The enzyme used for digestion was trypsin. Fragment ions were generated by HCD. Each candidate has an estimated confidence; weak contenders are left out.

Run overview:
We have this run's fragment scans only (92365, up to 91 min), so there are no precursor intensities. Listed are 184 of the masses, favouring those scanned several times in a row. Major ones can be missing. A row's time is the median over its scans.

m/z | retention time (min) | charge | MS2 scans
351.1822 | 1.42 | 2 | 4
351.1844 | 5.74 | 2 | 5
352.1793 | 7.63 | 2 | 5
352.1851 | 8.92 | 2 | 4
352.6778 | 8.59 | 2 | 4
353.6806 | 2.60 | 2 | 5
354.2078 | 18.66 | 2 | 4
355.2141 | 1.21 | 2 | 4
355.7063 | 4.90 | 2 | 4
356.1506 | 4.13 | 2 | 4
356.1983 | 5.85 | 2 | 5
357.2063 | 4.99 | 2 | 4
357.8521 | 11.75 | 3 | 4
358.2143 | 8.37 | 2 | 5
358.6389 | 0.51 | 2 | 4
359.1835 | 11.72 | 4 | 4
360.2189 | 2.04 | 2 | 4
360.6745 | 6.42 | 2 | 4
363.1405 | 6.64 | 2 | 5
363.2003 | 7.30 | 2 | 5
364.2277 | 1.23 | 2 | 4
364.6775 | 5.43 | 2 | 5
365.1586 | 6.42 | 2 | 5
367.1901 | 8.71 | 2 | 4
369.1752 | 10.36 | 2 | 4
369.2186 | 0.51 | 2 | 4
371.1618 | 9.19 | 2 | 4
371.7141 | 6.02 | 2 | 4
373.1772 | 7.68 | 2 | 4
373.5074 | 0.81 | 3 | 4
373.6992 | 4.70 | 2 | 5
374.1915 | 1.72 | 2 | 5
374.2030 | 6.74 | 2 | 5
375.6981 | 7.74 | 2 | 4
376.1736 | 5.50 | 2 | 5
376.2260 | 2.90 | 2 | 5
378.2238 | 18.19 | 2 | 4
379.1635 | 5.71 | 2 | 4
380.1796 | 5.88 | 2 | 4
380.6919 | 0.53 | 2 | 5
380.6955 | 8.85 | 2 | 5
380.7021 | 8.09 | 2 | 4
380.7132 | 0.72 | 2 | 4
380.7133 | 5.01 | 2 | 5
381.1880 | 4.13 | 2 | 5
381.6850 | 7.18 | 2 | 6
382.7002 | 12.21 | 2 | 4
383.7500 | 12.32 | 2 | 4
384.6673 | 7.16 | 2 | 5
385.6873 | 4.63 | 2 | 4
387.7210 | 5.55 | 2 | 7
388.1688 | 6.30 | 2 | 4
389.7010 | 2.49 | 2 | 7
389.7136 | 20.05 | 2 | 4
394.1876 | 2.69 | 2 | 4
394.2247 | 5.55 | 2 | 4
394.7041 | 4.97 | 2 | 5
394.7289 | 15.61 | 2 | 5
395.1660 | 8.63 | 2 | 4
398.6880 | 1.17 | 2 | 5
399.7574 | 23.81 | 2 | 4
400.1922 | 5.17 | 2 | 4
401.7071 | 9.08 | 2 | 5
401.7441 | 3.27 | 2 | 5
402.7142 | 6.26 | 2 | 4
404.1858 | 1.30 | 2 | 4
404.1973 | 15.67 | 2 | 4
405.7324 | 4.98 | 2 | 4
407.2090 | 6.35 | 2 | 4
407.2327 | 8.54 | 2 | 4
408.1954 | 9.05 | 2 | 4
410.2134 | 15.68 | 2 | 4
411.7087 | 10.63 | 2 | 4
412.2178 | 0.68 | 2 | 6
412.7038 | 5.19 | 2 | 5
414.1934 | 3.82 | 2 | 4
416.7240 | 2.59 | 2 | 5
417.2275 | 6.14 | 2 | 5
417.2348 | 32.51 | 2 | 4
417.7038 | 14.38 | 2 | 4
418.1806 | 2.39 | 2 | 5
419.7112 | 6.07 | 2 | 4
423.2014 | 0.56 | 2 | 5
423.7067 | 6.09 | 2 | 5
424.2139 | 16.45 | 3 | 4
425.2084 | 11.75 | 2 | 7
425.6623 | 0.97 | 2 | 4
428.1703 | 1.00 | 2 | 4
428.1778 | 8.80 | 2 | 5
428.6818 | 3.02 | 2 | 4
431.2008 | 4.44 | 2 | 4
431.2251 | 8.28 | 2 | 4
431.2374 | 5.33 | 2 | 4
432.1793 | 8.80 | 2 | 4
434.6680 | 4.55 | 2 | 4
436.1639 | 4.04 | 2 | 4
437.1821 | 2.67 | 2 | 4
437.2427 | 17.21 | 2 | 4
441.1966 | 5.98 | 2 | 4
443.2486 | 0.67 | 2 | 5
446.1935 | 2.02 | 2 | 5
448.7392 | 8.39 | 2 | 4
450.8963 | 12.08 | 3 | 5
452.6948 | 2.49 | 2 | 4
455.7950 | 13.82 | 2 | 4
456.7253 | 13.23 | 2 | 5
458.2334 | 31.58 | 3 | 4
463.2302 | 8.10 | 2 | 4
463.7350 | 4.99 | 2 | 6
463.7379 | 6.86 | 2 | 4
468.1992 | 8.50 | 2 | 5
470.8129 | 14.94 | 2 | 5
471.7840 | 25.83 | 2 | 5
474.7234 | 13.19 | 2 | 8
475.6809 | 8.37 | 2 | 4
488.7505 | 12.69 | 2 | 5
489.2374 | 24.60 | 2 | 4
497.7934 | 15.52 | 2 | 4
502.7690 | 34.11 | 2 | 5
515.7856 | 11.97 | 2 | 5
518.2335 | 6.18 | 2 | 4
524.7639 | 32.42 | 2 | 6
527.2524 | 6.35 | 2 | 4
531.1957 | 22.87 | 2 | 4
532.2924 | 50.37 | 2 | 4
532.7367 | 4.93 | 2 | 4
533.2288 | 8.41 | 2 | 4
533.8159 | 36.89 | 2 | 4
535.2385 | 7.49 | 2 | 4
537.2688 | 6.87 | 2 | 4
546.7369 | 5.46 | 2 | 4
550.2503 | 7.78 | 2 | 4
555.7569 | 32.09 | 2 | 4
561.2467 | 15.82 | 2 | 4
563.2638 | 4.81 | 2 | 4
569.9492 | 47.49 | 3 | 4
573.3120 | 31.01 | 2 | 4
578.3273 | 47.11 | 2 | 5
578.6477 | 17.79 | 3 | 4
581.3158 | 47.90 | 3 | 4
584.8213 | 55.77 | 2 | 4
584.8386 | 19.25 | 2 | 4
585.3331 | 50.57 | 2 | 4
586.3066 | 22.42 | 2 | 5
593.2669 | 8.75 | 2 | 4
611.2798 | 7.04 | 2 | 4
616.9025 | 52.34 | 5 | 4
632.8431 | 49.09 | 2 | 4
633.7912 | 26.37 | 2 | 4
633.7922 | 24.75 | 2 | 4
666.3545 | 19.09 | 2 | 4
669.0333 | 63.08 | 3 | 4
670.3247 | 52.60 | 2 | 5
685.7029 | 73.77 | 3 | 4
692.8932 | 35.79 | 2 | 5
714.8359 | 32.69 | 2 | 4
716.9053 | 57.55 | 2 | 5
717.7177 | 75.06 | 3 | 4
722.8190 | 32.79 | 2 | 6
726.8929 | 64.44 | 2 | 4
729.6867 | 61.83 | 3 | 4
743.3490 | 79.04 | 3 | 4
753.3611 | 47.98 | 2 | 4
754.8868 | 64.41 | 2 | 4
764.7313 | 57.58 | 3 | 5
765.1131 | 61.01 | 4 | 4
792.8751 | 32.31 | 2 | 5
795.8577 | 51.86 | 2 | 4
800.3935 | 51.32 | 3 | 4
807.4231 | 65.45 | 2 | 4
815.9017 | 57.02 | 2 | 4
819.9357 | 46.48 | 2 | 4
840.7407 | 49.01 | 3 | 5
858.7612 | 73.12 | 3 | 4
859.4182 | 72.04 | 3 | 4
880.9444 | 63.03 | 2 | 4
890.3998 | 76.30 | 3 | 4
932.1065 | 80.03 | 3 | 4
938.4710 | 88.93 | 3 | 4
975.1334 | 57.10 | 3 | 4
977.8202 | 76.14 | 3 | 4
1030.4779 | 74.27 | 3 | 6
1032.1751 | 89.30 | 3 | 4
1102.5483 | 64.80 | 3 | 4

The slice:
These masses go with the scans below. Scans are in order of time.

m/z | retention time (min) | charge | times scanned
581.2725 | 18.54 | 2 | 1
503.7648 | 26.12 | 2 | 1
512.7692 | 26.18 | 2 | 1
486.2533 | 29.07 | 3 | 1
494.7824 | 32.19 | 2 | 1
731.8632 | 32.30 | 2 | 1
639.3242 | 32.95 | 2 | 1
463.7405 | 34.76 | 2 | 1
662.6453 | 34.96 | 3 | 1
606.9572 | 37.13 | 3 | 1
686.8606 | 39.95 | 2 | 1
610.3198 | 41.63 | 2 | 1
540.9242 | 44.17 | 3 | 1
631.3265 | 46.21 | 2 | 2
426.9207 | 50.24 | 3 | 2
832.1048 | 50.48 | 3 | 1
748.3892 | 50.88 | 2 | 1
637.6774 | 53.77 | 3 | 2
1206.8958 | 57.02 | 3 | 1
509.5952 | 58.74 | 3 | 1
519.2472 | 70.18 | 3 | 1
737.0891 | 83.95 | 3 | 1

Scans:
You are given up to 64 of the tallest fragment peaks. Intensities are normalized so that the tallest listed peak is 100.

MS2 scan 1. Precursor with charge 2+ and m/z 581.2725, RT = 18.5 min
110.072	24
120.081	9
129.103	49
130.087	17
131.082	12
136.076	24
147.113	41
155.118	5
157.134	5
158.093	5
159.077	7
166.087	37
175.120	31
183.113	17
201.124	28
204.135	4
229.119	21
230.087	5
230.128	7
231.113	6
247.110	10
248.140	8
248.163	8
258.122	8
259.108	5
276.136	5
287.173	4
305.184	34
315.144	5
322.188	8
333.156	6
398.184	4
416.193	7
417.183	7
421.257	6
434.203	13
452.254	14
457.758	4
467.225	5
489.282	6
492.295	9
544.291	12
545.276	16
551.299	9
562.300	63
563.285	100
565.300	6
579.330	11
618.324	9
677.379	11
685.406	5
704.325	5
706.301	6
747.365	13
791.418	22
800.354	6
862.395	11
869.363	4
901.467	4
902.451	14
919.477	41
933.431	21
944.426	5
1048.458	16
Annotated peaks: 158.093 y1-NH3; 175.120 y1; 201.124 a2; 229.119 b2; 489.282 y4; 618.324 y5; 747.365 y6; 862.395 y7; 869.363 b8-NH3; 933.431 y8; 1048.458 y9
Putative peptide: LDADEENVTR
Confidence: 99%

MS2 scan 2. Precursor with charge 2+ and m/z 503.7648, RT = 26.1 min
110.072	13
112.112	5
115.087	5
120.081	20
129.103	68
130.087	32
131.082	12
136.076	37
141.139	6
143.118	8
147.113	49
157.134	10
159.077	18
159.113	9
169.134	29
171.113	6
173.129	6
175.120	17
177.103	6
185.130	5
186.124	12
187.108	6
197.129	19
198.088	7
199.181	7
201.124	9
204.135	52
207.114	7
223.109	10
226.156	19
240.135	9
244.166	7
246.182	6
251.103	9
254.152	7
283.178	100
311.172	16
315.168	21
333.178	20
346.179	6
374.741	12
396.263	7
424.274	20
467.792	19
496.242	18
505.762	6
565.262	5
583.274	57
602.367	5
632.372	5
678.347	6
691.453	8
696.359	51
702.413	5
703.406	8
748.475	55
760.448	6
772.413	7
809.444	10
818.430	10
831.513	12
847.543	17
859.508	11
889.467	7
Annotated peaks: 129.103 y1-H2O; 130.087 y1-NH3; 136.076 imm(Y); 147.113 y1; 186.124 y2-H2O; 187.108 y2-NH3; 198.088 b3; 204.135 y2; 254.152 int(GT(-h2o)L); 283.178 a4; 311.172 b4; 315.168 y3-H2O; 333.178 y3; 496.242 y4; 565.262 y5-H2O; 583.274 y5; 678.347 y6-H2O; 696.359 y6; 809.444 y7
Putative peptide: GGT(-h2o)LISYEGK
Confidence: 85%

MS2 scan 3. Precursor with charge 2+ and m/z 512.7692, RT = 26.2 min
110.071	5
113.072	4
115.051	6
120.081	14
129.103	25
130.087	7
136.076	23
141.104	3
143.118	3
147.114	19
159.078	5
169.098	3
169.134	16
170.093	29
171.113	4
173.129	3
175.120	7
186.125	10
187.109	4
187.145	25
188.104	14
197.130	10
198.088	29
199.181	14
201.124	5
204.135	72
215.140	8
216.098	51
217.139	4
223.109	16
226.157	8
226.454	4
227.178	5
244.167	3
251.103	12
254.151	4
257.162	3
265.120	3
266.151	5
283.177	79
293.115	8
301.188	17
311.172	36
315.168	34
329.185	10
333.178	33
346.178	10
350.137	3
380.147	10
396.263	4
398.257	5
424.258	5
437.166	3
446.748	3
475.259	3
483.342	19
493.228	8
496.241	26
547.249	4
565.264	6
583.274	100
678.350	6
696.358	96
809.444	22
Compared with scan 2, the neutral mass is about 18.01 Da heavier. Recurring here: scan 2's y1, y2, y3, y4, y5, y6 and y7. Shifted by that mass: that scan's b3 to 216.098, b4 to 329.185.
Annotated peaks: 115.051 b2; 129.103 y1-H2O; 130.087 y1-NH3; 136.076 imm(Y); 147.114 y1; 159.078 int(GT); 173.129 int(IS-CO); 186.125 y2-H2O; 187.109 y2-NH3; 187.145 int(TL-CO); 188.104 a3; 197.130 int(TL-H2O); 198.088 b3-H2O; 199.181 int(LI-CO); 201.124 int(IS); 204.135 y2; 215.140 int(TL); 216.098 b3; 223.109 int(SY-CO); 227.178 int(LI); 251.103 int(SY); 265.120 int(YE-CO); 293.115 int(YE); 301.188 a4; 311.172 b4-H2O; 315.168 y3-H2O; 329.185 b4; 333.178 y3; 350.137 int(YEG); 380.147 int(SYE); 424.258 b5-H2O; 437.166 int(SYEG); 446.748 y8-H2O++; 475.259 y9-H2O++; 493.228 int(ISYE); 496.241 y4; 565.264 y5-H2O; 583.274 y5; 678.350 y6-H2O; 696.358 y6; 809.444 y7
Putative peptide: GGTLISYEGK
Confidence: 99%

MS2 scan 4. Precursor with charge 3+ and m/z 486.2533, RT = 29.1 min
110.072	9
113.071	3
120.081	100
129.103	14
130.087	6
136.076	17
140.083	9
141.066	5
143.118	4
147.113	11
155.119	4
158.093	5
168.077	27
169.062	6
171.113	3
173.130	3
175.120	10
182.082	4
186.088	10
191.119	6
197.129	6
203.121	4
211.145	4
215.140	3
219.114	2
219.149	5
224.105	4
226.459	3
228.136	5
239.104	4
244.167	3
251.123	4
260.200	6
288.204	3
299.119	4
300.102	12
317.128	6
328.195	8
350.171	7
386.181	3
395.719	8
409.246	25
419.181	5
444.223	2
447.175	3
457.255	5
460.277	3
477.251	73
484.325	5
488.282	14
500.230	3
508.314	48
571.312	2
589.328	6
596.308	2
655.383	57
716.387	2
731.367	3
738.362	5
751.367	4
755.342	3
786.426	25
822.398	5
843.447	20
Annotated peaks: 110.072 imm(H); 120.081 imm(F); 129.103 y1-H2O; 130.087 y1-NH3; 147.113 y1; 219.149 a2; 260.200 y2; 460.277 y4; 571.312 y5-H2O; 589.328 y5; 755.342 b7
Putative peptide: FVHGQEGLEEALK
Confidence: 90%

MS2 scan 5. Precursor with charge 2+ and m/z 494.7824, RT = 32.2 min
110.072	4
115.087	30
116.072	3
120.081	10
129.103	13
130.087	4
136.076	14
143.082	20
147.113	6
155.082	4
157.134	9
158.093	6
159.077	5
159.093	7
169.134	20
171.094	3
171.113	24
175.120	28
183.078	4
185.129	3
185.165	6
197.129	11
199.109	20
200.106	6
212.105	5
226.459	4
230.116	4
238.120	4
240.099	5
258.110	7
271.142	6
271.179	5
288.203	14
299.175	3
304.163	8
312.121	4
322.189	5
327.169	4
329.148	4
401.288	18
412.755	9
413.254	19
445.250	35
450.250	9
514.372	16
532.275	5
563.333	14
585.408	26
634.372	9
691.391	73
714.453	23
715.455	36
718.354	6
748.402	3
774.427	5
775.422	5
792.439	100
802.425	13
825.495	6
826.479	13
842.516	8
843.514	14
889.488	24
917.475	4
Annotated peaks: 120.081 imm(F); 157.134 int(AL-CO); 158.093 y1-NH3; 159.077 int(TG); 169.134 a2; 171.113 int(PT-CO); 175.120 y1; 185.129 int(AL); 197.129 b2; 199.109 int(PT); 212.105 int(TGA-H2O); 230.116 int(TGA); 322.189 y2; 327.169 int(PTGA); 445.250 y8++; 450.250 y3; 563.333 y4; 634.372 y5; 691.391 y6; 774.427 y7-H2O; 792.439 y7; 889.488 y8
Putative peptide: VPTGALQFR
Confidence: 99%

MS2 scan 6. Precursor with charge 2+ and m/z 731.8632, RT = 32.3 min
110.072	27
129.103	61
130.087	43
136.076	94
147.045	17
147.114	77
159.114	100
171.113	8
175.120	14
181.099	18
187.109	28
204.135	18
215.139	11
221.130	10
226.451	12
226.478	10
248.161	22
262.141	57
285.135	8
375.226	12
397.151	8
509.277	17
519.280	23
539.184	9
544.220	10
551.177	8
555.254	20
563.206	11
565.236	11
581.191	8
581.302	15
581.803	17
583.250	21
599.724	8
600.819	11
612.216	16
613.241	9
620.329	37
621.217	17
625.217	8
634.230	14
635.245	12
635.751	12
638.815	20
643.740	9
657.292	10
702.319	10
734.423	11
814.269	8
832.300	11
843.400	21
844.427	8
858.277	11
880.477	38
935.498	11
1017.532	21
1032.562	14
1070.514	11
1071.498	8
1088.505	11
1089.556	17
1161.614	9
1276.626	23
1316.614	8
Annotated peaks: 110.072 imm(H); 129.103 y1-H2O; 130.087 y1-NH3; 147.114 y1; 159.114 a2; 187.109 b2; 215.139 int(IT); 262.141 y2; 285.135 int(HF); 375.226 y3; 397.151 int(DGSH); 509.277 y9++; 519.280 y5; 555.254 a6; 565.236 b6-H2O; 581.302 y11++; 581.803 y11++ 13C; 583.250 b6; 620.329 y6; 638.815 y12++; 843.400 b8; 880.477 y8; 1017.532 y9; 1088.505 b11; 1276.626 y12; 1316.614 b13
Putative peptide: SVDGSHFITGSLDK
Confidence: 99%

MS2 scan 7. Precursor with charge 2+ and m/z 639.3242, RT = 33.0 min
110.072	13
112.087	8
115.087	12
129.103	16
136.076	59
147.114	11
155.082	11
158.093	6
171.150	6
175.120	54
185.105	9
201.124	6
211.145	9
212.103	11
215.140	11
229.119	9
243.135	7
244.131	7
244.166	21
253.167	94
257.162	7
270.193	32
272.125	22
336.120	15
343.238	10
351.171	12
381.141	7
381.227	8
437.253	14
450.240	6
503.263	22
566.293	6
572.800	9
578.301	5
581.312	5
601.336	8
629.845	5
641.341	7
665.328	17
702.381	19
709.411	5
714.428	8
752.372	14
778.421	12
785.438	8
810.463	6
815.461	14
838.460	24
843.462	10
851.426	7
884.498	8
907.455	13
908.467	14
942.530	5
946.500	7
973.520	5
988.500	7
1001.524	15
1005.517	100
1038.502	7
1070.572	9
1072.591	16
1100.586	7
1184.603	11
Annotated peaks: 129.103 y1-H2O; 147.114 y1; 244.131 a3; 272.125 b3; 351.171 y3; 450.240 y4; 578.301 y5; 601.336 y6-CH4SO; 665.328 y6; 778.421 y7; 843.462 y8-CH4SO; 907.455 y8; 942.530 y9-CH4SO
Putative peptide: GDVVELSQVM(ox)GK
Confidence: 90%

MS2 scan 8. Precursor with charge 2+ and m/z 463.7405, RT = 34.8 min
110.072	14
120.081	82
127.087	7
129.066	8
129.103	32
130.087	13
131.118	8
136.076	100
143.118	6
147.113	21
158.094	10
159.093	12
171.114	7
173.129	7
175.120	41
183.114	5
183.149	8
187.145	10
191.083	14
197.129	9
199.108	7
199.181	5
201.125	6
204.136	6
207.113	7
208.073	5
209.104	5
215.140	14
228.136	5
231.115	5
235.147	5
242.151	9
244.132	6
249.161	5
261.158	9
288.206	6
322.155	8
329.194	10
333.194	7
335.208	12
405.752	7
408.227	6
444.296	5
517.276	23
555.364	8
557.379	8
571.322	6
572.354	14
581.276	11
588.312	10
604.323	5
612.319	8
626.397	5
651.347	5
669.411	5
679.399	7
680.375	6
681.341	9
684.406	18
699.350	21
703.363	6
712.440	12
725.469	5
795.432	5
Annotated peaks: 120.081 imm(F); 129.066 b2; 129.103 y1-H2O; 130.087 y1-NH3; 147.113 y1; 204.136 y2; 228.136 b3; 244.132 y3-NH3; 261.158 y3; 408.227 y4; 612.319 y6; 681.341 y7-H2O; 699.350 y7
Putative peptide: AGVSFGFGGK
Confidence: 99%

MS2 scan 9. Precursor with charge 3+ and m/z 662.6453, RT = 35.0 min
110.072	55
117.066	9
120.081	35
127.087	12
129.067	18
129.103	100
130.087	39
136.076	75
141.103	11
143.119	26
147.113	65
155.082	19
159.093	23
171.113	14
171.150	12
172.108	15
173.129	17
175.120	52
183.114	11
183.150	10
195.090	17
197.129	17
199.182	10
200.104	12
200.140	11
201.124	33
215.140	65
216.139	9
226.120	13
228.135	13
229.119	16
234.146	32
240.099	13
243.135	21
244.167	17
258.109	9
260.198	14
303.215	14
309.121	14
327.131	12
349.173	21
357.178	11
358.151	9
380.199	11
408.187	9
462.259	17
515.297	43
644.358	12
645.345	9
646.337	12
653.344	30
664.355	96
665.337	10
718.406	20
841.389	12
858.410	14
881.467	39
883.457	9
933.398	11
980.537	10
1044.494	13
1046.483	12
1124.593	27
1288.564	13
Annotated peaks: 129.103 y1-H2O; 130.087 y1-NH3; 147.113 y1; 159.093 imm(W); 215.140 a2; 243.135 b2; 303.215 y2; 327.131 int(NDP); 357.178 int(VEQ); 515.297 y4; 841.389 y7-NH3; 858.410 y7; 1044.494 y8; 1288.564 y10
Putative peptide: EIVEQVDEWNNDPDRK
Confidence: 90%

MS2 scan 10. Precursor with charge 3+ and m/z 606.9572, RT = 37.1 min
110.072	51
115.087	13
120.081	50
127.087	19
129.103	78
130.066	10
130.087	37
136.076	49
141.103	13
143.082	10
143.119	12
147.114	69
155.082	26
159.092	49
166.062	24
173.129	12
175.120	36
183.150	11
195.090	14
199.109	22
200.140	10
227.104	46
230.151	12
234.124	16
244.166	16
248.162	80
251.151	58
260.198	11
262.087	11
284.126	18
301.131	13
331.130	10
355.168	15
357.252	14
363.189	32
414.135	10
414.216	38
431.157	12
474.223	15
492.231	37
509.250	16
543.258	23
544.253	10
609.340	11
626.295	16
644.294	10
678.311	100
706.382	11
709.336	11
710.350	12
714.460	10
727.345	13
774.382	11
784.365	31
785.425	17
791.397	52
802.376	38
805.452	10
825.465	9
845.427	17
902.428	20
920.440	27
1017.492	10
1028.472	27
Annotated peaks: 110.072 imm(H); 127.087 int(GP-CO); 129.103 y1-H2O; 130.087 y1-NH3; 136.076 imm(Y); 147.114 y1; 155.082 int(GP); 159.092 imm(W); 199.109 int(PE-CO); 227.104 int(PE); 230.151 y2-H2O; 248.162 y2; 251.151 b2; 284.126 int(GPE); 301.131 int(HY); 363.189 y3; 414.216 b3; 431.157 int(WED); 474.223 y4-H2O; 492.231 y4; 509.250 y8++; 543.258 b4; 626.295 b5-H2O; 678.311 y5; 727.345 b6-H2O; 774.382 a7; 784.365 b7-H2O; 791.397 y6; 802.376 b7; 902.428 y7-H2O; 920.440 y7; 1017.492 y8; 1028.472 b9
Putative peptide: IHYETTGPEIWEDTK
Confidence: 99%

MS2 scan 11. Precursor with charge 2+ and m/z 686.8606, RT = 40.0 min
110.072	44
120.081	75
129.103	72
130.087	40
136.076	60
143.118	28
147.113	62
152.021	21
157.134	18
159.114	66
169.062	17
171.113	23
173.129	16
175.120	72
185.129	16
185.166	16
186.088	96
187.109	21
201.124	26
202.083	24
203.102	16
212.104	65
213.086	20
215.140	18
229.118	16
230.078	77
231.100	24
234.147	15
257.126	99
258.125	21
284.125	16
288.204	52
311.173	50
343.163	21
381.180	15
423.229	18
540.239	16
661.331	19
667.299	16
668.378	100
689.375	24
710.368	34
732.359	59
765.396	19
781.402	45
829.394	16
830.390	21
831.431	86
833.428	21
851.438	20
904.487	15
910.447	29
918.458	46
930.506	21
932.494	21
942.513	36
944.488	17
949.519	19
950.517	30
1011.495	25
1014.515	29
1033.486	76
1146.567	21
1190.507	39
Annotated peaks: 110.072 imm(H); 120.081 imm(F); 129.103 y1-H2O; 130.087 y1-NH3; 147.113 y1; 203.102 a2; 213.086 b2-H2O; 231.100 b2; 284.125 b3-H2O; 423.229 y3; 667.299 b6; 833.428 b8-H2O; 851.438 b8; 932.494 b9-H2O; 950.517 b9
Putative peptide: ETAEHVLAVFEK
Confidence: 90%

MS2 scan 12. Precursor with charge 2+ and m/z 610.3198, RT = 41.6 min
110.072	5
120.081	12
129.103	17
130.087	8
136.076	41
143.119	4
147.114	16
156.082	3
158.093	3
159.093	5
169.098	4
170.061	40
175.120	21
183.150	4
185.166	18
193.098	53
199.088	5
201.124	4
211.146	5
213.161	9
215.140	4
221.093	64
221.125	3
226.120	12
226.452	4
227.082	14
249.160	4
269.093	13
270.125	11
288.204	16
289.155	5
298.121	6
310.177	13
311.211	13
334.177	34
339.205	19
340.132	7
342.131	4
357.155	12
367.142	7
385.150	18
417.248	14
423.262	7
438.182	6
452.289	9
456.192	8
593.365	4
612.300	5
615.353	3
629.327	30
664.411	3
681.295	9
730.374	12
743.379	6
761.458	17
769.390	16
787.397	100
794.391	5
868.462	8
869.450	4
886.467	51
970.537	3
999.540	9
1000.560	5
Annotated peaks: 136.076 imm(Y); 158.093 y1-NH3; 175.120 y1; 185.166 int(LV-CO); 193.098 a2; 213.161 int(LV); 221.093 b2; 288.204 y2; 334.177 b3; 342.131 int(PDE); 417.248 y3; 612.300 y5-NH3; 629.327 y5; 730.374 y6; 769.390 y7-H2O; 787.397 y7; 868.462 y8-H2O; 886.467 y8
Putative peptide: GYLVGTPDELR
Confidence: 99%

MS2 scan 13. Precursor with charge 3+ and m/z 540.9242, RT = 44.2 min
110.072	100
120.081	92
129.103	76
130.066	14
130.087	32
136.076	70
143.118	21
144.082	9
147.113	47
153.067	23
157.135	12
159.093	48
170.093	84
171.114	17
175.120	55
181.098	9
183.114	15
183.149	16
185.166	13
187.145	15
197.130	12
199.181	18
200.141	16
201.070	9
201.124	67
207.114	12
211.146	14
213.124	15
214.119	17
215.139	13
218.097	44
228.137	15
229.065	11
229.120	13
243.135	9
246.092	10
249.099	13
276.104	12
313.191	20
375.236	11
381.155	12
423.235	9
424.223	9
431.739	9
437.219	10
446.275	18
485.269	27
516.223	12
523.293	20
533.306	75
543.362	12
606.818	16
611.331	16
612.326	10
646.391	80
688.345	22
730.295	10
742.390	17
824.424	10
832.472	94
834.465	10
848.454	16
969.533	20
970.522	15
Annotated peaks: 110.072 imm(H); 136.076 imm(Y); 159.093 imm(W); 175.120 y1; 183.114 int(LS-H2O); 201.124 int(LS); 218.097 a2; 229.065 b2-NH3; 246.092 b2; 375.236 y3; 381.155 int(DQH); 446.275 y4; 485.269 y8++; 533.306 y5; 606.818 y10++; 646.391 y6; 688.345 y11++; 832.472 y7; 969.533 y8
Putative peptide: NMYDQHWLSASLR
Confidence: 99%

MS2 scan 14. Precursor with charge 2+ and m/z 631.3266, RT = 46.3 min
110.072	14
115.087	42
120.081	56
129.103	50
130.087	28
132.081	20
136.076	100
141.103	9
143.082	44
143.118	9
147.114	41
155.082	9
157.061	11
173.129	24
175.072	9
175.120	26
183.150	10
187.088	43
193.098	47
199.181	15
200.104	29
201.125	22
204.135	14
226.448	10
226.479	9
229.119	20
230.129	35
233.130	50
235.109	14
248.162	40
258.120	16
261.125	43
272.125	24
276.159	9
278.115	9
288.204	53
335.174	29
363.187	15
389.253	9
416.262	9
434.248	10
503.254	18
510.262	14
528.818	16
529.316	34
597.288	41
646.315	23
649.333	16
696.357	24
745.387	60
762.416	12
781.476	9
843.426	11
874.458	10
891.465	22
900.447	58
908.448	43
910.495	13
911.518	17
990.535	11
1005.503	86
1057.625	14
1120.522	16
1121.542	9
Compared with scan 7, this peptide measures about 16.00 Da lighter. Recurring here: that scan's b3 and y1. Moved by the same mass: that scan's y3 to 335.174, y4 to 434.248, y6 to 649.333, y7 to 762.416, y8 to 891.465.
Annotated peaks: 129.103 y1-H2O; 130.087 y1-NH3; 147.114 y1; 204.135 y2; 272.125 b3; 335.174 y3; 434.248 y4; 649.333 y6; 745.387 y7-NH3; 762.416 y7; 891.465 y8; 990.535 y9
Putative peptide: GDVVELSQVMGK
Confidence: 99%

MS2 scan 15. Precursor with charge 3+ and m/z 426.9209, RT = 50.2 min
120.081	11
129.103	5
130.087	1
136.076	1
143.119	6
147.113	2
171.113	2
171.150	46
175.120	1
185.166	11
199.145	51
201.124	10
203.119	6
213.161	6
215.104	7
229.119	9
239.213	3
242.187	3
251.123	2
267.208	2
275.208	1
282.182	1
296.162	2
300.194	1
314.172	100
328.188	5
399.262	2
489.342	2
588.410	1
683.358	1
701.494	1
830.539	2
Annotated peaks: 120.081 imm(F); 129.103 y1-H2O; 130.087 y1-NH3; 147.113 y1; 251.123 a2; 275.208 y2; 489.342 y4; 588.410 y5; 701.494 y6; 830.539 y7
Putative peptide: FMGIELVTLKK
Confidence: 90%

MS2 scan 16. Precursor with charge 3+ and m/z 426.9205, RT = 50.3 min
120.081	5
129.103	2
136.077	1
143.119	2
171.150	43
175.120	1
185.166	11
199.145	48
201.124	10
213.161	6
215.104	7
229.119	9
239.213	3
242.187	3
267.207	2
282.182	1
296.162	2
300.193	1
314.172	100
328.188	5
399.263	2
Annotated peaks: 120.081 imm(F); 129.103 y1-H2O
Putative peptide: FMGIELVTLKK
Confidence: 60%

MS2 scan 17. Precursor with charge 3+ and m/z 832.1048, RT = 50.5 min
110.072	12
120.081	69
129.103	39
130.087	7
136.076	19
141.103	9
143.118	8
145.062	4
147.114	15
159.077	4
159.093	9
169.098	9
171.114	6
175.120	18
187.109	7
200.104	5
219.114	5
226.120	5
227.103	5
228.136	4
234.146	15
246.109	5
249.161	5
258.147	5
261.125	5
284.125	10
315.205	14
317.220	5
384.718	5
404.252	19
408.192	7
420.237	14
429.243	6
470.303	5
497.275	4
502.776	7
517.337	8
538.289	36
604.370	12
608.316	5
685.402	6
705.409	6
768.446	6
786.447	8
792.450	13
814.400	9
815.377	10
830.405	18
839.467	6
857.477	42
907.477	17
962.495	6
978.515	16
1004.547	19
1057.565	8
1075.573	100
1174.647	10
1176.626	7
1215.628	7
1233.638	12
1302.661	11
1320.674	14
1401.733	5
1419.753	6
Annotated peaks: 120.081 imm(F); 129.103 y1-H2O; 130.087 y1-NH3; 141.103 int(PA-CO); 143.118 int(AV-CO); 145.062 int(SG); 147.114 y1; 159.077 int(GT); 169.098 int(PA); 171.114 int(AV); 187.109 int(VS); 219.114 int(AF); 234.146 y2; 246.109 int(SGT); 258.147 int(ISG); 284.125 int(PAD); 384.718 b8-H2O++; 404.252 y4; 420.237 b9-H2O++; 429.243 b9++; 470.303 b4; 502.776 b10++; 517.337 y5; 604.370 y6; 608.316 y13-H2O++; 786.447 b8; 792.450 y8; 839.467 b9-H2O; 857.477 b9; 907.477 y9; 978.515 y10; 1004.547 b10; 1057.565 b11-H2O; 1075.573 b11; 1174.647 b12; 1176.626 y12; 1215.628 y13-H2O; 1233.638 y13; 1302.661 y14-H2O; 1320.674 y14; 1401.733 b15-H2O; 1419.753 b15
Putative peptide: KVEISGATAFAVSGTPADSTSIGLSK
Confidence: 99%

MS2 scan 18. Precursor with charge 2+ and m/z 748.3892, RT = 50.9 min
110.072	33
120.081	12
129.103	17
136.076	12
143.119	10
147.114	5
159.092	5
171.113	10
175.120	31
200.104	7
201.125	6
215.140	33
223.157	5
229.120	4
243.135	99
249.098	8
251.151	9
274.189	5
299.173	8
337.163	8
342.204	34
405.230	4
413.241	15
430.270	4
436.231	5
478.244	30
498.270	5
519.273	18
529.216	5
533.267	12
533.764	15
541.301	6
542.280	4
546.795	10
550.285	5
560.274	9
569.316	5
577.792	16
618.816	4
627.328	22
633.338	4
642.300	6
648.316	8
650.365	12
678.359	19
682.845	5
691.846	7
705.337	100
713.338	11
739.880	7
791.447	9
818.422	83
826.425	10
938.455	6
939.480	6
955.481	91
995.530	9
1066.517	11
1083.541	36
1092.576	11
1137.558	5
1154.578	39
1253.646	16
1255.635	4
Annotated peaks: 110.072 imm(H); 143.119 int(VA-CO); 171.113 int(VA); 175.120 y1; 200.104 int(AQ); 201.125 int(EV-CO); 215.140 a2; 223.157 int(HL-CO); 229.120 int(EV); 243.135 b2; 251.151 int(HL); 274.189 y2; 299.173 int(VAQ); 337.163 int(AQH); 342.204 b3; 405.230 y3; 413.241 b4; 436.231 int(VAQH); 478.244 y8++; 519.273 y4; 533.267 y9-H2O++; 533.764 y9-NH3++; 541.301 b5; 577.792 y10++; 618.816 y11-NH3++; 627.328 y11++; 648.316 y5; 650.365 a6; 678.359 b6; 682.845 y12-H2O++; 691.846 y12++; 705.337 y6; 739.880 precursor-NH3++; 791.447 b7; 818.422 y7; 938.455 y8-NH3; 955.481 y8; 1066.517 y9-NH3; 1083.541 y9; 1137.558 y10-NH3; 1154.578 y10; 1253.646 y11
Putative peptide: LEVAQHLGENMVR
Confidence: 99%

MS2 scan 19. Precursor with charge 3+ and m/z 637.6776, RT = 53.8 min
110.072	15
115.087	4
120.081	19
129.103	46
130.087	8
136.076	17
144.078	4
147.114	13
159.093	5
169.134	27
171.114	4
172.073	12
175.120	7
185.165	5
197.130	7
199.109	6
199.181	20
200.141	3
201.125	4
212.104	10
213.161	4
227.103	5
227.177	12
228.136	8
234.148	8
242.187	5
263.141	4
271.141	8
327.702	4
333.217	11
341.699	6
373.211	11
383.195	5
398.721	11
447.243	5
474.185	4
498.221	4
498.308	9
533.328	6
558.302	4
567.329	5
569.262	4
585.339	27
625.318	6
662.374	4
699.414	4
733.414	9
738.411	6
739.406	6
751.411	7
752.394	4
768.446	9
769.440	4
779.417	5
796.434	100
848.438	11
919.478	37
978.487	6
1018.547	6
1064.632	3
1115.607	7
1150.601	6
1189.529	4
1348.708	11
Annotated peaks: 129.103 y1-H2O; 130.087 y1-NH3; 147.114 y1; 169.134 int(PV-CO); 171.114 int(VA); 185.165 int(IV-CO); 197.130 int(PV); 201.125 int(SI); 212.104 int(PN); 213.161 int(IV); 234.148 y2; 333.217 y3; 341.699 b6++; 383.195 int(PVAD); 398.721 b7++; 447.243 b8++; 498.308 b4; 533.328 y5; 558.302 y11++; 567.329 b5-H2O; 585.339 b5; 662.374 y6; 733.414 y7; 779.417 b7-NH3; 796.434 b7; 848.438 y8; 919.478 y9; 1018.547 y10; 1115.607 y11
Putative peptide: LRLDSPNPVADAESIVSK
Confidence: 99%

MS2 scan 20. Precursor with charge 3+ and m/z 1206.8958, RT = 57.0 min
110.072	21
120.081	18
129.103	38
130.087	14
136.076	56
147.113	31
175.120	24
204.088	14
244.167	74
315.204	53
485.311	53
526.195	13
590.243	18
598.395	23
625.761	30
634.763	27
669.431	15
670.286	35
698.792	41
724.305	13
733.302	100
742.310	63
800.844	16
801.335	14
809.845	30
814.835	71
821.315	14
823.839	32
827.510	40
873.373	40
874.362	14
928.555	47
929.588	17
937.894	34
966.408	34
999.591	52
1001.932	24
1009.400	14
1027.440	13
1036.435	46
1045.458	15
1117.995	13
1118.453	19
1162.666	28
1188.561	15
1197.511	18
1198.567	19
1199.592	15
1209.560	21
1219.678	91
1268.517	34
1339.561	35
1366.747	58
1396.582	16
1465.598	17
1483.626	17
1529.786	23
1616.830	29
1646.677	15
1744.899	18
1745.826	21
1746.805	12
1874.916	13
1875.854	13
Annotated peaks: 110.072 imm(H); 120.081 imm(F); 129.103 y1-H2O; 130.087 y1-NH3; 136.076 imm(Y); 147.113 y1; 244.167 y2; 315.204 y3; 485.311 y5; 526.195 b5; 590.243 b12-H2O++; 598.395 y6; 625.761 b13-H2O++; 634.763 b13++; 669.431 y7; 670.286 b14++; 698.792 b15++; 733.302 b16-H2O++; 742.310 b16++; 814.835 b17-H2O++; 821.315 b8; 823.839 b17++; 827.510 y9; 873.373 b18++; 928.555 y10; 937.894 b19++; 966.408 b20++; 999.591 y11; 1001.932 b21++; 1009.400 b10; 1036.435 b22-H2O++; 1045.458 b22++; 1162.666 y12; 1219.678 y13; 1268.517 b13; 1339.561 b14; 1366.747 y14; 1396.582 b15; 1465.598 b16-H2O; 1483.626 b16; 1529.786 y15; 1616.830 y16; 1646.677 b17; 1744.899 y18
Putative peptide: DTDGHGTHTSSTAAGSYVEGASYFGYATGTAIGIAPK
Confidence: 99%

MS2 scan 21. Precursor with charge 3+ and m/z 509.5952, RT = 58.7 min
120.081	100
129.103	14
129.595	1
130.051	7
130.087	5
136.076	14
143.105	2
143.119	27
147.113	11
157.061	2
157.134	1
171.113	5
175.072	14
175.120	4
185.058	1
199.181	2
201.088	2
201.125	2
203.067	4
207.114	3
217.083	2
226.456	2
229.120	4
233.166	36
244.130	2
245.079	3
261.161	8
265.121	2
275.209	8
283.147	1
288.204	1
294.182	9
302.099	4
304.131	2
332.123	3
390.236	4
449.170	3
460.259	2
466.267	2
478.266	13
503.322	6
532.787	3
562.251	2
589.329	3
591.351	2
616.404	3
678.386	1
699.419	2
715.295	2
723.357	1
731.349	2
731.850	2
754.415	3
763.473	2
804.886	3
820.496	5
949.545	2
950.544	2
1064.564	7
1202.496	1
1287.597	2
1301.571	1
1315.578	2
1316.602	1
Annotated peaks: 120.081 imm(F); 129.103 y1-H2O; 129.595 y2-NH3++; 130.087 y1-NH3; 147.113 y1; 175.072 a2; 185.058 b2-H2O; 201.125 int(LD-CO); 203.067 b2; 217.083 int(DE-CO); 229.120 int(LD); 233.166 int(FL-CO); 244.130 int(DK); 245.079 int(DE); 261.161 int(FL); 275.209 y2; 302.099 int(DEG); 332.123 b3-H2O; 390.236 y3; 449.170 int(DEGF); 466.267 y8-H2O++; 503.322 y4; 532.787 y9++; 589.329 y10++; 616.404 y5; 763.473 y6; 820.496 y7; 949.545 y8; 1064.564 y9
Putative peptide: DSFLDEGFILDKK
Confidence: 99%

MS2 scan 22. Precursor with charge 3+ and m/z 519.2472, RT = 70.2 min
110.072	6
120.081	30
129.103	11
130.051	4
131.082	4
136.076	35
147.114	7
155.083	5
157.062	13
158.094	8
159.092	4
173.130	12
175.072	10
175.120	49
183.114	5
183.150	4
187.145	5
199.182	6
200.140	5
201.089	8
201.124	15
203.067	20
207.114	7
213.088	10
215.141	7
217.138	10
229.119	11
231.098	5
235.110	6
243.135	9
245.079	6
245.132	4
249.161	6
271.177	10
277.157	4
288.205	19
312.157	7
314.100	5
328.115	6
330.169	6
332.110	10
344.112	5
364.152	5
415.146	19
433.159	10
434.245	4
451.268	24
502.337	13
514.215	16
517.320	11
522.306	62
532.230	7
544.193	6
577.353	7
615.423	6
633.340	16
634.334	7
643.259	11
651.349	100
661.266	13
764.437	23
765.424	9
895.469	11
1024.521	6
Annotated peaks: 136.076 imm(Y); 158.094 y1-NH3; 173.130 int(TV-CO); 175.072 a2; 175.120 y1; 183.114 int(TV-H2O); 201.089 int(EA); 201.124 int(TV); 203.067 b2; 207.114 int(AY-CO); 213.088 int(ET-H2O); 215.141 int(IE-CO); 217.138 int(MI-CO); 229.119 int(VE); 231.098 int(ET); 235.110 int(AY); 243.135 int(IE); 245.079 int(DE); 245.132 int(MI); 249.161 int(YL-CO); 271.177 y2-NH3; 277.157 int(YL); 288.205 y2; 312.157 int(ETV-H2O); 314.100 b3-H2O; 330.169 int(ETV); 332.110 b3; 364.152 int(EAY); 415.146 b4-H2O; 433.159 b4; 434.245 y3-NH3; 451.268 y3; 514.215 b5-H2O; 522.306 y4; 532.230 b5; 633.340 y5-H2O; 643.259 b6-H2O; 651.349 y5; 661.266 b6; 764.437 y6; 895.469 y7; 1024.521 y8
Putative peptide: SDETVEMIEAYLR
Confidence: 99%

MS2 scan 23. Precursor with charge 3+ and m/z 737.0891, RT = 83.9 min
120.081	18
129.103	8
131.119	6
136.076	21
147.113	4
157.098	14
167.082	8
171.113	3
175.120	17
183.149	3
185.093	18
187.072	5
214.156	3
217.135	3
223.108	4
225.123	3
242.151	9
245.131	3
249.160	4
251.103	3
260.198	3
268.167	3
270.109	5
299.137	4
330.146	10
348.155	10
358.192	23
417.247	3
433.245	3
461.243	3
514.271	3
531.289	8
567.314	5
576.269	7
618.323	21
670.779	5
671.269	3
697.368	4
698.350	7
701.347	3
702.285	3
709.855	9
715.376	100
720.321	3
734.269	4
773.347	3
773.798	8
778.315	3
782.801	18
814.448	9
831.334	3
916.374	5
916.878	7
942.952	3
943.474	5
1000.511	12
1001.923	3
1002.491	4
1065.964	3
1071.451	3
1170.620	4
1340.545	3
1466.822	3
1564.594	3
Annotated peaks: 120.081 imm(F); 129.103 y1-H2O; 136.076 imm(Y); 147.113 y1; 214.156 a2; 225.123 b2-NH3; 242.151 b2; 260.198 y2; 1466.822 y11
Putative peptide: LQQIIFPFKLFYTFYLK
Confidence: 25%
Could also be: LQQLIFPFKLFYTFYLK [10%]
These differ only by I and L, which have the same mass.

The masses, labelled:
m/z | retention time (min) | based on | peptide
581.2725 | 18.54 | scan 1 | LDADEENVTR
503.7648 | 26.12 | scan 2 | GGT(-h2o)LISYEGK
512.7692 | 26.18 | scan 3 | GGTLISYEGK
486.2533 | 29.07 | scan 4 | FVHGQEGLEEALK
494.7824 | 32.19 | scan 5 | VPTGALQFR
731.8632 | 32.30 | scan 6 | SVDGSHFITGSLDK
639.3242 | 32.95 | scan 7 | GDVVELSQVM(ox)GK
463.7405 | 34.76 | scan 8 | AGVSFGFGGK
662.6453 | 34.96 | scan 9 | EIVEQVDEWNNDPDRK
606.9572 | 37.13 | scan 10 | IHYETTGPEIWEDTK
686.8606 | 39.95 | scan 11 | ETAEHVLAVFEK
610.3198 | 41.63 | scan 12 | GYLVGTPDELR
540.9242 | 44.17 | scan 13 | NMYDQHWLSASLR
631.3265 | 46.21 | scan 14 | GDVVELSQVMGK
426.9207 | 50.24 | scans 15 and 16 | FMGIELVTLKK
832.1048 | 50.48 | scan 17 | KVEISGATAFAVSGTPADSTSIGLSK
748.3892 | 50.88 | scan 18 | LEVAQHLGENMVR
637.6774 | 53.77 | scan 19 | LRLDSPNPVADAESIVSK
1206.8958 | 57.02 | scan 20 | DTDGHGTHTSSTAAGSYVEGASYFGYATGTAIGIAPK
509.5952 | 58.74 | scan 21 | DSFLDEGFILDKK
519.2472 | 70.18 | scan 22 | SDETVEMIEAYLR
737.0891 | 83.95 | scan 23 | LQQIIFPFKLFYTFYLK (only a guess)